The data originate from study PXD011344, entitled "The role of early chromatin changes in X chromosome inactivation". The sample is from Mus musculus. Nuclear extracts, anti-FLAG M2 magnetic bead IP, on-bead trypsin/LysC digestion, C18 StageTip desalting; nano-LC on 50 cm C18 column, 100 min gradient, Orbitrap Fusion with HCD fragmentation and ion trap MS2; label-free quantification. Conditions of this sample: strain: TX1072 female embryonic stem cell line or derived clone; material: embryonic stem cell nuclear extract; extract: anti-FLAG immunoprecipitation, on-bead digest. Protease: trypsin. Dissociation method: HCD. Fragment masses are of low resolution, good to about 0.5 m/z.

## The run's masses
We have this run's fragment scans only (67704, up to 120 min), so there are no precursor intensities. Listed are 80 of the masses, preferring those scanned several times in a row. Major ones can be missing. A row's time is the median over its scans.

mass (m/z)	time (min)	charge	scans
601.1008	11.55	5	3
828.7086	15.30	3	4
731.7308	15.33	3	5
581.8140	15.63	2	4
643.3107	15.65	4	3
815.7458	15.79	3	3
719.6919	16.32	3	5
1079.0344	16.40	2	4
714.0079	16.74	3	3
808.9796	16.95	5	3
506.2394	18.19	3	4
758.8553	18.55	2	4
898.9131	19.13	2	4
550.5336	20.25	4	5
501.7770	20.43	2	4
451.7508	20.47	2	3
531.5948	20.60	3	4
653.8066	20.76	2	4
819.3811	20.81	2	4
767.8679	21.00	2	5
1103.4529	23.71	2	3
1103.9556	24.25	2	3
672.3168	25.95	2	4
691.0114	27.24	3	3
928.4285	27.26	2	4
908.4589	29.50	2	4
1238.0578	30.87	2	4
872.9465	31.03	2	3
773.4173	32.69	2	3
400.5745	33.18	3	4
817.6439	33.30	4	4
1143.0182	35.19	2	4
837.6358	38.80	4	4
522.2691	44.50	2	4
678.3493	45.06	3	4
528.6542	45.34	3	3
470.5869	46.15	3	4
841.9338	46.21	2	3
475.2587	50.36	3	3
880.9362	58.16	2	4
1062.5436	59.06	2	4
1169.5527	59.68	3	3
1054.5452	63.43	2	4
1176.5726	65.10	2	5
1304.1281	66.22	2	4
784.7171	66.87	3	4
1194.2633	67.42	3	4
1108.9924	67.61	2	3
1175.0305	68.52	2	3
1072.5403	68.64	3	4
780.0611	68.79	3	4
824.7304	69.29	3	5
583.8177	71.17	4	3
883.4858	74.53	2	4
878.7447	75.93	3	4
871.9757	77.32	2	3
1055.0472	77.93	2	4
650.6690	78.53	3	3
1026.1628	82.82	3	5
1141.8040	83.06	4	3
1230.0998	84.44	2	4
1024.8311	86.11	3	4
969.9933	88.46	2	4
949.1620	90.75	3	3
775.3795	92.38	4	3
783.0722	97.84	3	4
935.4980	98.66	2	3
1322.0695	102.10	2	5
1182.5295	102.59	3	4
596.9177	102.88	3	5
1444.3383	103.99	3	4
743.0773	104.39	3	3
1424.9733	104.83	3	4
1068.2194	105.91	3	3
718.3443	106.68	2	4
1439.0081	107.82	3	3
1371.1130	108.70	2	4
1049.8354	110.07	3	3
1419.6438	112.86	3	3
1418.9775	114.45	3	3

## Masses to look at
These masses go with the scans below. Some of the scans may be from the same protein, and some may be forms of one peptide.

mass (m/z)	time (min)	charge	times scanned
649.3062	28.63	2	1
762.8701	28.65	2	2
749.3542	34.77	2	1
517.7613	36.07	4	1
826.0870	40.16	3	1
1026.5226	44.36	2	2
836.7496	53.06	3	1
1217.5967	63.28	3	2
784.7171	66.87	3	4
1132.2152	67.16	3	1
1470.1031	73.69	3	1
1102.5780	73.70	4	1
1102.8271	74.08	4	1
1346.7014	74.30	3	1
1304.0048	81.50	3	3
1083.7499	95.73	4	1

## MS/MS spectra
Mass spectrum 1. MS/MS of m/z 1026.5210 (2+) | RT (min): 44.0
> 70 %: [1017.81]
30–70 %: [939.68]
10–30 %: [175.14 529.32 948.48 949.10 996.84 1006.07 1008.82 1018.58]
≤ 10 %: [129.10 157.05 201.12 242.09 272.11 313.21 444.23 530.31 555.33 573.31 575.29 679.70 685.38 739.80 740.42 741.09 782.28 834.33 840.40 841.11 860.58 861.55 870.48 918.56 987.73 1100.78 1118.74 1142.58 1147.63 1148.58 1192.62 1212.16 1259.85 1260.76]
Matches:
1) SRLGDLYEEEMRELRR (0.90)
From: Vimentin (Vim, P20152)
Identified fragments:
p-H2O++: 1017.81
b15++: 939.68
b5: 529.32
y1: 175.14
y8: 1118.74
b10: 1192.62
b5 isotope: 530.31
y6: 860.58

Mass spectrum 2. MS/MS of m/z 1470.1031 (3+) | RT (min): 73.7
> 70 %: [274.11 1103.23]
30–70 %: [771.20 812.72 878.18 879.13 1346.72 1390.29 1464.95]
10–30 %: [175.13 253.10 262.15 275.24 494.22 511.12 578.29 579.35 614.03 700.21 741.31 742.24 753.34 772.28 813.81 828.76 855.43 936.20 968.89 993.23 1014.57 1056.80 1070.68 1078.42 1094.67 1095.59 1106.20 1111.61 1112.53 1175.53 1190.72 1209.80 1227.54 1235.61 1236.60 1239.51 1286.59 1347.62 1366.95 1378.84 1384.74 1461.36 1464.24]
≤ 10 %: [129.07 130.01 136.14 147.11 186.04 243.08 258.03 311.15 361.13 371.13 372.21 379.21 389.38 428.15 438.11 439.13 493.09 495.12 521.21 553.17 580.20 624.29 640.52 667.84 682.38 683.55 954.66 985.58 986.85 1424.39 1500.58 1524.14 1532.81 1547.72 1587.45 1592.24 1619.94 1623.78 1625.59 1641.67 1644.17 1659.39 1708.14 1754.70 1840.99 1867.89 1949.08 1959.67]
Matches:
1) KLHDEEIQELQAQIQEQHVQIDVDVSKPDLTAALRDVR picked at isotope +1 (0.60)
2) KLHDEEIQELQAQIQEQHVQ(deam)IDVDVSKPDLTAALRDVR (0.15)
3) anything else (0.25)
The extra dalton could be deamidation or an isotope peak.
From: Vimentin (Vim, P20152), if the peptide is right
Identified fragments, taking the likeliest candidate:
y2: 274.11
y16++: 878.18
y14++: 771.20
b11-NH3: 1346.72
y9: 1014.57
b10: 1235.61
y1: 175.13
y24++: 1366.95
y10-NH3: 1112.53
b11-NH3 isotope: 1347.62
b4: 494.22
b36+++: 1378.84
y11++: 614.03
y10-H2O: 1111.61
b10 isotope: 1236.60
b11++: 682.38
b3: 379.21
y3-H2O: 371.13
y3: 389.38
b3-H2O: 361.13
y30++: 1708.14

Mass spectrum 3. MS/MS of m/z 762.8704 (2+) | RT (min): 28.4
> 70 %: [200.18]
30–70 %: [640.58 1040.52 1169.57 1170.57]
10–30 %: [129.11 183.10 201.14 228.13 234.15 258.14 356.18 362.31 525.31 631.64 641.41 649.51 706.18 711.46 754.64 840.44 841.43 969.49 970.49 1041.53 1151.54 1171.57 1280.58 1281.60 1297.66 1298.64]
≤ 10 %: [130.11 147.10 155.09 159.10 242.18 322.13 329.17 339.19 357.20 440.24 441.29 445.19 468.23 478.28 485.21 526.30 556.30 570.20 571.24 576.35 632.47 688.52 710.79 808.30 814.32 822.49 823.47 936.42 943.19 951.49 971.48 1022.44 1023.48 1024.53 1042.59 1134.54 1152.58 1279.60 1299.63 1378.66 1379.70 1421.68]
Matches:
1) NLQEAEEWYKSK (0.99)
From: Vimentin (Vim, P20152) (or a close relative)
Identified fragments:
a2: 200.18
y9: 1169.57
y8: 1040.52
y10-H2O++: 640.58
y9 isotope: 1170.57
y5: 711.46
b2: 228.13
y10: 1297.66
y2: 234.15
y8 isotope: 1041.53
b3: 356.18
y10 isotope: 1298.64
y7: 969.49
y3: 362.31
y1-H2O: 129.11
y4: 525.31
y10-NH3: 1280.58
y10-NH3 isotope: 1281.60
y6: 840.44
y10++: 649.51
y7 isotope: 970.49
y11++: 706.18
y9-H2O: 1151.54
y6 isotope: 841.43
b3-NH3: 339.19
b4: 485.21
imm. W: 159.10
y4 isotope: 526.30
y1: 147.10
b3 isotope: 357.20
y7-H2O: 951.49
y10-H2O: 1279.60
y8-NH3: 1023.48
b5: 556.30
b4-NH3: 468.23
y6-H2O: 822.49
b7: 814.32
y9-H2O++: 576.35
y8-H2O: 1022.44
b11: 1378.66
b11 isotope: 1379.70

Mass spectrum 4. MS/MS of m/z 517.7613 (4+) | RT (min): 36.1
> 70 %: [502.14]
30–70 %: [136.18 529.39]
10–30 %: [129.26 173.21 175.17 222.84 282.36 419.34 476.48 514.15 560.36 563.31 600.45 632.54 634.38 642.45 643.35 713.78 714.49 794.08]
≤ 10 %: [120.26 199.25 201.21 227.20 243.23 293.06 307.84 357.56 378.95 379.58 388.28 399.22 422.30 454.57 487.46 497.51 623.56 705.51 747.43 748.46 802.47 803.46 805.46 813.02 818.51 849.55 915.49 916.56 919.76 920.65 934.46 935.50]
Matches:
1) SRLGDLYEEEM(ox)RELRR (0.99)
From: Vimentin (Vim, P20152)
Identified fragments:
b5: 529.39
imm. Y: 136.18
b6: 642.45
y11+++: 514.15
y3++: 222.84
y9++: 632.54
y1: 175.17
y10++: 713.78
b6 isotope: 643.35
y10+++: 476.48
b13++: 813.02
y9-H2O++: 623.56
y8+++: 378.95
b2-NH3: 227.20
b7: 805.46
b8: 934.46
b8 isotope: 935.50

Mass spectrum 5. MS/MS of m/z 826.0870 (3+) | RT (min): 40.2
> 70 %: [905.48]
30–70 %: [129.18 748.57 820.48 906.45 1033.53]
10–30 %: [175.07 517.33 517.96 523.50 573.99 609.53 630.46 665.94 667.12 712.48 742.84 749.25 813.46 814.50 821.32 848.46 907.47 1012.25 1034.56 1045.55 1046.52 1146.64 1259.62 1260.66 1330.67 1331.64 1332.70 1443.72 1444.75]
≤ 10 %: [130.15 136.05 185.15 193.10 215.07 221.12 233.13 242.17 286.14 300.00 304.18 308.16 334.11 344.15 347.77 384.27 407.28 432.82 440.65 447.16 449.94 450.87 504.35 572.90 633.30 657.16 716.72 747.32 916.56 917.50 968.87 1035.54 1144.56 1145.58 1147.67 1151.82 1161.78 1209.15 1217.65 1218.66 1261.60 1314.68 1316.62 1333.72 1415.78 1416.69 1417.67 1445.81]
Matches:
1) RQVQSLTCEVDALKGTNESLER (0.99)
From: Vimentin (Vim, P20152)
Identified fragments:
y8: 905.48
p-H2O+++: 820.48
y8 isotope: 906.45
a1: 129.18
y9: 1033.53
b9: 1045.55
y9++: 517.33
b11: 1259.62
y9 isotope: 1034.56
y11++: 609.53
b12: 1330.67
b11++: 630.46
y10: 1146.64
b9++: 523.50
y1: 175.07
b11 isotope: 1260.66
b9 isotope: 1046.52
y10++: 573.99
b6: 712.48
y7: 848.46
b13: 1443.72
b12 isotope: 1331.64
b7: 813.46
y12++: 667.12
b13 isotope: 1444.75
b12++: 665.94
b10++: 572.90
y13++: 716.72
y6: 747.32
y10 isotope: 1147.67
b8: 916.56
b10: 1144.56
y4: 504.35
y5: 633.30
b7++: 407.28
b8 isotope: 917.50
b3: 384.27
b10 isotope: 1145.58
y11: 1217.65
y2: 304.18
y2-H2O: 286.14
y11 isotope: 1218.66

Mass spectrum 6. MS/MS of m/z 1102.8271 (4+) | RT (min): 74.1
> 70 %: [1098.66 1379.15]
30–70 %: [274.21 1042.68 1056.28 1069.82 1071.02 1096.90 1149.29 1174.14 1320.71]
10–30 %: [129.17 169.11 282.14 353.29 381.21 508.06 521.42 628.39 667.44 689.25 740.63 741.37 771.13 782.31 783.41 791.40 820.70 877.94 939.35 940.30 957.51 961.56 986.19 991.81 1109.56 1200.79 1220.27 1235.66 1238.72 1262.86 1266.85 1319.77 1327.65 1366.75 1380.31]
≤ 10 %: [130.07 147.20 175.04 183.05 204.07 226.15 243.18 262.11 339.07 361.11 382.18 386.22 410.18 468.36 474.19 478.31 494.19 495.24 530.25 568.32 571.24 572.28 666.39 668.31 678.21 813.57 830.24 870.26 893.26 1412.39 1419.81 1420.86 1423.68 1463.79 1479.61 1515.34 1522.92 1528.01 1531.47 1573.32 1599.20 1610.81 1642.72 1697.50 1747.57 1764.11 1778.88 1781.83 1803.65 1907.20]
Matches:
1) KLHDEEIQELQAQIQEQHVQIDVDVSKPDLTAALRDVR picked at isotope +1 (0.45)
2) KLHDEEIQELQ(deam)AQIQEQHVQIDVDVSKPDLTAALRDVR (0.15)
3) KLHDEEIQELQAQIQEQ(deam)HVQIDVDVSKPDLTAALRDVR (0.10)
4) KLHDEEIQELQAQ(deam)IQEQHVQIDVDVSKPDLTAALRDVR (0.10)
5) anything else (0.20)
From: Vimentin (Vim, P20152), if the peptide is right
Identified fragments, taking the likeliest candidate:
b36+++: 1379.15
y20-H2O++: 1096.90
y2: 274.21
b19++: 1149.29
y21++: 1174.14
y19++: 1056.28
y24++: 1366.75
b22++: 1327.65
b13++ or y7-H2O: 782.31
b10: 1235.66
y14++: 771.13
y9++: 508.06
y16++: 877.94
y25++ or y13-H2O: 1423.68
y12++: 678.21
b3-H2O: 361.11
b4: 494.19
y1: 175.04
b29++: 1697.50

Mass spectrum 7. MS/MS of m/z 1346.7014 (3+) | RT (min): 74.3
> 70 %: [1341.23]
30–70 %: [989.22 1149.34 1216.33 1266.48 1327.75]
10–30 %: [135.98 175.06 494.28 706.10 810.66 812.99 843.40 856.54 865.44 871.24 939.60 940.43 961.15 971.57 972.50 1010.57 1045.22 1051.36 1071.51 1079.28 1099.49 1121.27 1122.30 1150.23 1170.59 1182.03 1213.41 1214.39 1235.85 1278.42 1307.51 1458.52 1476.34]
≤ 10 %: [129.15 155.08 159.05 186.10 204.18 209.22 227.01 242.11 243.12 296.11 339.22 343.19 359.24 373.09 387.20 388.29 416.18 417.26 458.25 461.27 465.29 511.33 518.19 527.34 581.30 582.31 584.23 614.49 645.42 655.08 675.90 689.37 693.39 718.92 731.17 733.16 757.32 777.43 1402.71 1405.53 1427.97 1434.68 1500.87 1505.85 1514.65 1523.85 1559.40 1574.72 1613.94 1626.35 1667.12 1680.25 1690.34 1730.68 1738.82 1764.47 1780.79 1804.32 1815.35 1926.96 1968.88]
Matches:
1) KLHDEEIQELQAQIQEQHVQ(deam)IDVDVSKPDLTAALR (0.30)
2) KLHDEEIQELQAQIQEQHVQIDVDVSKPDLTAALR picked at isotope +1 (0.20)
3) KLHDEEIQELQAQIQEQ(deam)HVQIDVDVSKPDLTAALR (0.10)
4) KLHDEEIQELQAQIQ(deam)EQHVQIDVDVSKPDLTAALR (0.05)
5) anything else (0.35)
From: Vimentin (Vim, P20152), if the peptide is right
Identified fragments, taking the likeliest candidate:
y33+++: 1266.48
b22++: 1327.75
b19++: 1149.34
y18++: 989.22
y21++: 1182.03
b18++: 1099.49
b20++: 1213.41
y1: 175.06
y11: 1170.59
y10: 1071.51
y26++: 1458.52
b4: 494.28
y8: 856.54
b7: 865.44
y17+++: 614.49
y3: 359.24
b2: 242.11

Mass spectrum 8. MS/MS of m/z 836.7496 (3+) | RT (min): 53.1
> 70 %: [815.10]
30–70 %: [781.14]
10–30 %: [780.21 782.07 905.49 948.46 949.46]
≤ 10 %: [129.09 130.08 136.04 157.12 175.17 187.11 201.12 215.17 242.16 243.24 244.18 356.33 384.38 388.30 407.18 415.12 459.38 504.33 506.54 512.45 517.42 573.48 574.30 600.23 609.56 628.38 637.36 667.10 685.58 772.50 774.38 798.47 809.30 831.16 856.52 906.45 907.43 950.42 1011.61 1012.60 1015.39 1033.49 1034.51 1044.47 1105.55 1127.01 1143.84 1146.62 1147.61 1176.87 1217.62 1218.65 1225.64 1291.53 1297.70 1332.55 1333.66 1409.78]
Compared with scan 5, the neutral mass is about 31.99 Da heavier. Shared peaks include that scan's y1, y4, y8, y9, y9++, y10, y11++ and y12++. Shifted by that mass: scan 5's b8 to 948.46.
Matches:
1) RQVQSLTC(diox)EVDALKGTNESLER (0.85)
2) anything else (0.15)
From: Vimentin (Vim, P20152)
Identified fragments:
y14++: 781.14
y8: 905.49
b8: 948.46
b8 isotope: 949.46
a1: 129.09
y9: 1033.49
y8 isotope: 906.45
y9 isotope: 1034.51
y9++: 517.42
y11++: 609.56
y1: 175.17
y12++: 667.10
y10: 1146.62
y4: 504.33
y10 isotope: 1147.61
b4: 512.45

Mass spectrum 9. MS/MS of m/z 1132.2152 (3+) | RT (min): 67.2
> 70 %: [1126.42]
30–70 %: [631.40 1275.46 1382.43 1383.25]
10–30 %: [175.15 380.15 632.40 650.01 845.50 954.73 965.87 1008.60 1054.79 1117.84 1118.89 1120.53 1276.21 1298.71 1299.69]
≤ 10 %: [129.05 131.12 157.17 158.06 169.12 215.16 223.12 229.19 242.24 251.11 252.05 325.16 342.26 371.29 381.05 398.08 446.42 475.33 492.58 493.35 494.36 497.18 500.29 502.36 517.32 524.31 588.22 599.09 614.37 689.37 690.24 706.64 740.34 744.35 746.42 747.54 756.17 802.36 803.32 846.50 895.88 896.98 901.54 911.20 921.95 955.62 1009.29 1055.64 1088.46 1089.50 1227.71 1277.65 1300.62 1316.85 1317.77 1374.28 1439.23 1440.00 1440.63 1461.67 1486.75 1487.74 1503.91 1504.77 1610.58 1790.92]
Matches:
1) LQEEMLQREEAESTLQSFRQDVDNASLAR picked at isotope +1 (0.80)
2) anything else (0.20)
From: Vimentin (Vim, P20152), if the peptide is right
Identified fragments:
y24++ or b23++: 1382.43
y6: 631.40
b21++: 1275.46
y25+++: 965.87
y17++: 954.73
y8: 845.50
y26+++: 1008.60
y19++: 1054.79
y1: 175.15
y6 isotope: 632.40
y8 isotope: 846.50
b2: 242.24
y16++: 911.20
y11-NH3: 1227.71
y2-NH3: 229.19
y7: 746.42
y5: 517.32
b6: 744.35
y4: 446.42
b12: 1486.75
b12 isotope: 1487.74

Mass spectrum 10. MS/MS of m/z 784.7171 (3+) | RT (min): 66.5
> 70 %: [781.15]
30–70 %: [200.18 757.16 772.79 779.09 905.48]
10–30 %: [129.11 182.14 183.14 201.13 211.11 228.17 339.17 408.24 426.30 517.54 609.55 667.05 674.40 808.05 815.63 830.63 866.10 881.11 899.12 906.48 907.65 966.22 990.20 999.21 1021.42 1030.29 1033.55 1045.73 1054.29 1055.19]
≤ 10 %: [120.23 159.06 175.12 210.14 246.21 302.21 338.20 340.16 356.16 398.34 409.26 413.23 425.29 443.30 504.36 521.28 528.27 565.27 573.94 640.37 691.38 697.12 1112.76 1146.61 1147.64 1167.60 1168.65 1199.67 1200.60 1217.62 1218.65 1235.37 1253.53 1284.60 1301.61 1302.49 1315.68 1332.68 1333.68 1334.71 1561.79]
Compared with scan 8, the neutral mass is about 156.10 Da lighter. Shared peaks include scan 8's y4, y8, y9, y9++, y10, y11++, y12++ and y14++. Shifted by that mass: scan 8's b4 to 356.16 (b3 here).
Matches:
1) QVQSLTC(diox)EVDALKGTNESLER (0.90)
From: Vimentin (Vim, P20152)
Identified fragments:
y14++: 781.15
y8: 905.48
p-H2O+++: 779.09
a2: 200.18
y8 isotope: 906.48
y18-H2O++: 990.20
y9: 1033.55
b3-NH3: 339.17
b2: 228.17
y9++: 517.54
y12++: 667.05
y16++: 899.12
y11++: 609.55
y18++: 999.21
b2-NH3: 211.11
b4-NH3: 426.30
b2-H2O: 210.14
y1: 175.12
b3: 356.16
y10: 1146.61
y14+++: 521.28
y4: 504.36
b3-H2O: 338.20
y10++: 573.94
b6-NH3: 640.37
y11: 1217.62
y10 isotope: 1147.64
y12: 1332.68
b4: 443.30
y11 isotope: 1218.65
y12 isotope: 1333.68
a5: 528.27
y20++: 1112.76
y11-H2O: 1199.67
y11-H2O isotope: 1200.60
b12-H2O: 1301.61
b12-H2O isotope: 1302.49

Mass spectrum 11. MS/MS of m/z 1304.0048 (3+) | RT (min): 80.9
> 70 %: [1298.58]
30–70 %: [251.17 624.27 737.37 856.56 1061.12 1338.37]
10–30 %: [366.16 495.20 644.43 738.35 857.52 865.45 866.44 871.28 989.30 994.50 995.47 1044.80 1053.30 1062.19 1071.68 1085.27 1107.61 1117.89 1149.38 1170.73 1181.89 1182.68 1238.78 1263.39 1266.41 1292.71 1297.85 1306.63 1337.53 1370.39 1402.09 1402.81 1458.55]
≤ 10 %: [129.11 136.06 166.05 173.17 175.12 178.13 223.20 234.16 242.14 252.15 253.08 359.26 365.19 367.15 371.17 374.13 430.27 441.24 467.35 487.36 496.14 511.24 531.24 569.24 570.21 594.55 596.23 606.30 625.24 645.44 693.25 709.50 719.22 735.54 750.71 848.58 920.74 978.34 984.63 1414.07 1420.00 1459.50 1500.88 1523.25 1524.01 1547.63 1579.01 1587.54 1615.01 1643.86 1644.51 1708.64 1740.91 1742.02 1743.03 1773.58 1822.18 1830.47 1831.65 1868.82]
Matches:
1) LHDEEIQELQAQIQEQHVQ(deam)IDVDVSKPDLTAALR (0.35)
2) LHDEEIQELQAQIQEQ(deam)HVQIDVDVSKPDLTAALR (0.20)
3) LHDEEIQELQAQIQ(deam)EQHVQIDVDVSKPDLTAALR (0.20)
4) anything else (0.25)
Same sequence; the site is what is uncertain.
From: Vimentin (Vim, P20152), if the peptide is right
Identified fragments, taking the likeliest candidate:
y8: 856.56
y24++: 1338.37
b2: 251.17
b6: 737.37
b5: 624.27
b8: 994.50
y25++: 1402.09
b9: 1107.61
y6: 644.43
y33+++: 1266.41
b7: 865.45
y22++: 1238.78
b11: 1306.63
y11: 1170.73
y10: 1071.68
y8 isotope: 857.52
b3: 366.16
b18++: 1085.27
b4: 495.20
b7 isotope: 866.44
b6 isotope: 738.35
b8 isotope: 995.47
y19-H2O++: 1044.80
b2-NH3: 234.16
b5 isotope: 625.24
a2: 223.20
y13++: 693.25
y9: 984.63
y1: 175.12
y6 isotope: 645.44
y5: 531.24
y28++: 1587.54
b5-H2O: 606.30
y27++: 1523.25
y4: 430.27
y32++: 1830.47
b4 isotope: 496.14
y3: 359.26
y29++: 1643.86
b3 isotope: 367.15
a4: 467.35
b30++: 1740.91

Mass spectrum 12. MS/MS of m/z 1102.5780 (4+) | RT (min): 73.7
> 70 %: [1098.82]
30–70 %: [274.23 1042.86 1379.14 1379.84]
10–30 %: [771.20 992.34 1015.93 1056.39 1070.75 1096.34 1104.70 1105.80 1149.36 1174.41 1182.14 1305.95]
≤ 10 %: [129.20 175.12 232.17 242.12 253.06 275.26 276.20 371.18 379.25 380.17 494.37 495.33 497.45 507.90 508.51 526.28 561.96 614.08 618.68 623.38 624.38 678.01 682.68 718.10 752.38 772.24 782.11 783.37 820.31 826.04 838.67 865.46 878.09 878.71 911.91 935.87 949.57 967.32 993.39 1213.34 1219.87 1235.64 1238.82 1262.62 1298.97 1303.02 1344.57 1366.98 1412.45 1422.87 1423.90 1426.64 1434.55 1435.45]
Matches:
1) KLHDEEIQELQAQIQEQHVQIDVDVSKPDLTAALRDVR (0.99)
From: Vimentin (Vim, P20152)
Identified fragments:
b36+++: 1379.14
y2: 274.23
y20++: 1105.80
y19++: 1056.39
b9-H2O: 1104.70
y21++: 1174.41
y14++: 771.20
y27+++: 1015.93
y18++ or y26+++: 992.34
b19++: 1149.36
y24++: 1366.98
b4: 494.37
y21+++ or y7-NH3: 783.37
y23++: 1303.02
y16++: 878.09
b14++: 838.67
y9++: 507.90
b13++: 782.11
b12++: 718.10
b7: 865.46
y33+++: 1262.62
b3: 379.25
b6: 752.38
b10: 1235.64
y11++: 614.08
y22+++: 826.04
y1: 175.12
b9++: 561.96
b5: 623.38
b4 isotope: 495.33
b3 isotope: 380.17

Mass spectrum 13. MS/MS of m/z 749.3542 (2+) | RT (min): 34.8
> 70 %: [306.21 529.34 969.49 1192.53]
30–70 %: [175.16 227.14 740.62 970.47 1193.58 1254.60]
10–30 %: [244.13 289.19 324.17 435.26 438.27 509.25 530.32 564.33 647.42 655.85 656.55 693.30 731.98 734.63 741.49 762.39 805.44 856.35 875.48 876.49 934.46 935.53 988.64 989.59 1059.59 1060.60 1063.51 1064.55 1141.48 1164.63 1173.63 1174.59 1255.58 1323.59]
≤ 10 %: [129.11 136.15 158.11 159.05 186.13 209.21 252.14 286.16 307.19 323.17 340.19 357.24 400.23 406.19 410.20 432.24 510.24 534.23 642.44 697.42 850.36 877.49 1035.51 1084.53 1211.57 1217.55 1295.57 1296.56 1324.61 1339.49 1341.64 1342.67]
Compared with scan 1, this peptide measures about 554.33 Da lighter. Recurring here: scan 1's b5, b10 and y1. Shifted by that mass: scan 1's y6 to 306.21 (y2 here), y8 to 564.33 (y4 here).
Matches:
1) SRLGDLYEEEMR (0.99)
From: Vimentin (Vim, P20152)
Identified fragments:
y2: 306.21
b5: 529.34
y7: 969.49
b10: 1192.53
p-H2O++: 740.62
b10 isotope: 1193.58
y7 isotope: 970.47
y1: 175.16
y10: 1254.60
b2-NH3: 227.14
b8: 934.46
y9: 1141.48
y4: 564.33
b9: 1063.51
y6: 856.35
b10-H2O: 1174.59
b5 isotope: 530.32
y3: 435.26
y10 isotope: 1255.58
b2: 244.13
a10: 1164.63
b11: 1323.59
b7: 805.44
y2-NH3: 289.19
y5: 693.30
b9 isotope: 1064.55
b8 isotope: 935.53
b6: 642.44
b11 isotope: 1324.61
y1-NH3: 158.11
y8: 1084.53
a9: 1035.51
b3-NH3: 340.19
a11: 1295.57
imm. Y: 136.15
b3: 357.24

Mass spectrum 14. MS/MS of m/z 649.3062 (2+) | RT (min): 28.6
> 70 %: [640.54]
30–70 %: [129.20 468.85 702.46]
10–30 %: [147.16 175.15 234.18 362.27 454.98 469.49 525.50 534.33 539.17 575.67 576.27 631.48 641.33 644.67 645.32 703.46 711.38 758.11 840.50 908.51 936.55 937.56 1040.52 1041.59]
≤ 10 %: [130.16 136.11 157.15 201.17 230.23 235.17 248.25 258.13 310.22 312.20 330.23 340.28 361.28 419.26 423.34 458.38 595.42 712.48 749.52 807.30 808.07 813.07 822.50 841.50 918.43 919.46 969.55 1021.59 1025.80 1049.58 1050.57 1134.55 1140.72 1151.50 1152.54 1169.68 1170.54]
Relative to scan 3, this peptide measures about 227.13 Da lighter. Shared peaks include that scan's y1, y2, y3, y5, y6, y7, y8 and y9. Shifted by that mass: scan 3's b4 to 258.13 (b2 here), b11 to 1151.50 (b9 here).
Matches:
1) QEAEEWYKSK (0.99)
From: Vimentin (Vim, P20152) (or a close relative)
Identified fragments:
p-H2O++: 640.54
y1-H2O: 129.20
y2: 234.18
y8: 1040.52
y1: 147.16
y5: 711.38
y6: 840.50
b9++ or y9-H2O++: 576.27
y3: 362.27
b7: 936.55
y8 isotope: 1041.59
a2: 230.23
b3-NH3: 312.20
b2: 258.13
b4: 458.38
imm. Y: 136.11
y6 isotope: 841.50
y6-H2O: 822.50
y7: 969.55
b7-H2O: 918.43
b9: 1151.50
y9: 1169.68
y9 isotope: 1170.54
b9-NH3: 1134.55

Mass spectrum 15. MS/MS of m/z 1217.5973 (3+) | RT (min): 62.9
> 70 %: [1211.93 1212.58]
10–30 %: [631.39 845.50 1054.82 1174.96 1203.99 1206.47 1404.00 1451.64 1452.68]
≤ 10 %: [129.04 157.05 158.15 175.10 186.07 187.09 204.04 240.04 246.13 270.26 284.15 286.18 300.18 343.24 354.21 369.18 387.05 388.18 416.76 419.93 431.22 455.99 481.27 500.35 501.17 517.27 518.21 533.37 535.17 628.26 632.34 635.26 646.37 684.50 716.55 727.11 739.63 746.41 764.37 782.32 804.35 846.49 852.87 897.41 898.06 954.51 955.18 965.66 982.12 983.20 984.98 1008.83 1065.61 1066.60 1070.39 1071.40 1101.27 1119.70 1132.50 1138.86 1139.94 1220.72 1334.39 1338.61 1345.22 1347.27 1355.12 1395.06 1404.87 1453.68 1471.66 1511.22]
Matches:
1) EKLQEEMLQREEAESTLQSFRQDVDNASLAR (0.90)
From: Vimentin (Vim, P20152)
Identified fragments:
p-H2O+++: 1211.93
y6: 631.39
b20++: 1203.99
b23++: 1404.00
y8: 845.50
y19++: 1054.82
y6 isotope: 632.34
y26+++: 1008.83
y25+++: 965.66
y1: 175.10
y8 isotope: 846.49
y17++: 954.51
b5: 628.26

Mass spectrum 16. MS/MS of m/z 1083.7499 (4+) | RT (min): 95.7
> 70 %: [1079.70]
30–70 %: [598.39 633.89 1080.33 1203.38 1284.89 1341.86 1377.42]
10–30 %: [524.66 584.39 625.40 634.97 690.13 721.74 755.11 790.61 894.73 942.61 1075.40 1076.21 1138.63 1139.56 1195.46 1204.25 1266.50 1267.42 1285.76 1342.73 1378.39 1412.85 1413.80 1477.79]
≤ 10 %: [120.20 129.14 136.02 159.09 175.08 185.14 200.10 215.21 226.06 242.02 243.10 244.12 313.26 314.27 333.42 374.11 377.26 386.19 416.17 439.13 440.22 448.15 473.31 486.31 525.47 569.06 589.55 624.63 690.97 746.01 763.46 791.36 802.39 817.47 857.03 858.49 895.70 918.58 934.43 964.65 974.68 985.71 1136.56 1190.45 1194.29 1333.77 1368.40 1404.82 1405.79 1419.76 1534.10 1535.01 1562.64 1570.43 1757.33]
Matches:
1) QMREMEENFALEAANYQDTIGRLQDEIQNMKEEMAR (0.99)
From: Vimentin (Vim, P20152)
Identified fragments:
y23++: 1377.42
y22++: 1341.86
b10++: 633.89
y20++: 1203.38
b9++: 598.39
y21++: 1284.89
b11++ or y11++: 690.13
b12++: 755.11
y24++: 1412.85
b13++: 790.61
b8++: 524.66
y10++: 625.40
b9: 1195.46
b10: 1266.50
y22+++: 894.73
b10 isotope: 1267.42
b25++: 1477.79
b19++ or y9: 1136.56
b30+++: 1190.45
y23+++: 918.58
b7: 934.43
y6: 763.46
b2-NH3: 243.10
y1: 175.08
b2-H2O: 242.02
y3: 377.26
imm. Y: 136.02
b3: 416.17

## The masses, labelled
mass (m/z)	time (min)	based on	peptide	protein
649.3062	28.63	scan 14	QEAEEWYKSK	Vim (or a close relative)
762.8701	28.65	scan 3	NLQEAEEWYKSK	Vim (or a close relative)
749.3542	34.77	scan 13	SRLGDLYEEEMR	Vim
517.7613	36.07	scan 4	SRLGDLYEEEM(ox)RELRR	Vim
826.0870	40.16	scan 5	RQVQSLTCEVDALKGTNESLER	Vim
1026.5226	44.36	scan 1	SRLGDLYEEEMRELRR	Vim
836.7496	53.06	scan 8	RQVQSLTC(diox)EVDALKGTNESLER	Vim
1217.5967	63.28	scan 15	EKLQEEMLQREEAESTLQSFRQDVDNASLAR	Vim
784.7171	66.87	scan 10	QVQSLTC(diox)EVDALKGTNESLER	Vim
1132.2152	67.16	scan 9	LQEEMLQREEAESTLQSFRQDVDNASLAR picked at isotope +1 (uncertain)	Vim, if the peptide is right
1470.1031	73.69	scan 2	KLHDEEIQELQAQIQEQHVQIDVDVSKPDLTAALRDVR picked at isotope +1 (uncertain)	Vim, if the peptide is right
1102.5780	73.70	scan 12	KLHDEEIQELQAQIQEQHVQIDVDVSKPDLTAALRDVR	Vim
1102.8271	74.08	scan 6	KLHDEEIQELQAQIQEQHVQIDVDVSKPDLTAALRDVR picked at isotope +1 (only a guess)	Vim, if the peptide is right
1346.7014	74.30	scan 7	KLHDEEIQELQAQIQEQHVQ(deam)IDVDVSKPDLTAALR (only a guess)	Vim, if the peptide is right
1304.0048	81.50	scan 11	LHDEEIQELQAQIQEQHVQ(deam)IDVDVSKPDLTAALR (only a guess)	Vim, if the peptide is right
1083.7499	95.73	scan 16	QMREMEENFALEAANYQDTIGRLQDEIQNMKEEMAR	Vim

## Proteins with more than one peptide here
- Scans 1, 3, 4, 5, 8, 10, 12, 13, 14, 15 and 16: 9 peptides of Vimentin (Vim, P20152). These scans cover residues 144-159, 187-217, 236-273, 283-294 and 321-378 of its 466 residues. 2 of the peptides could also come from a close relative. Scans 2, 6, 7, 9 and 11 may belong here too.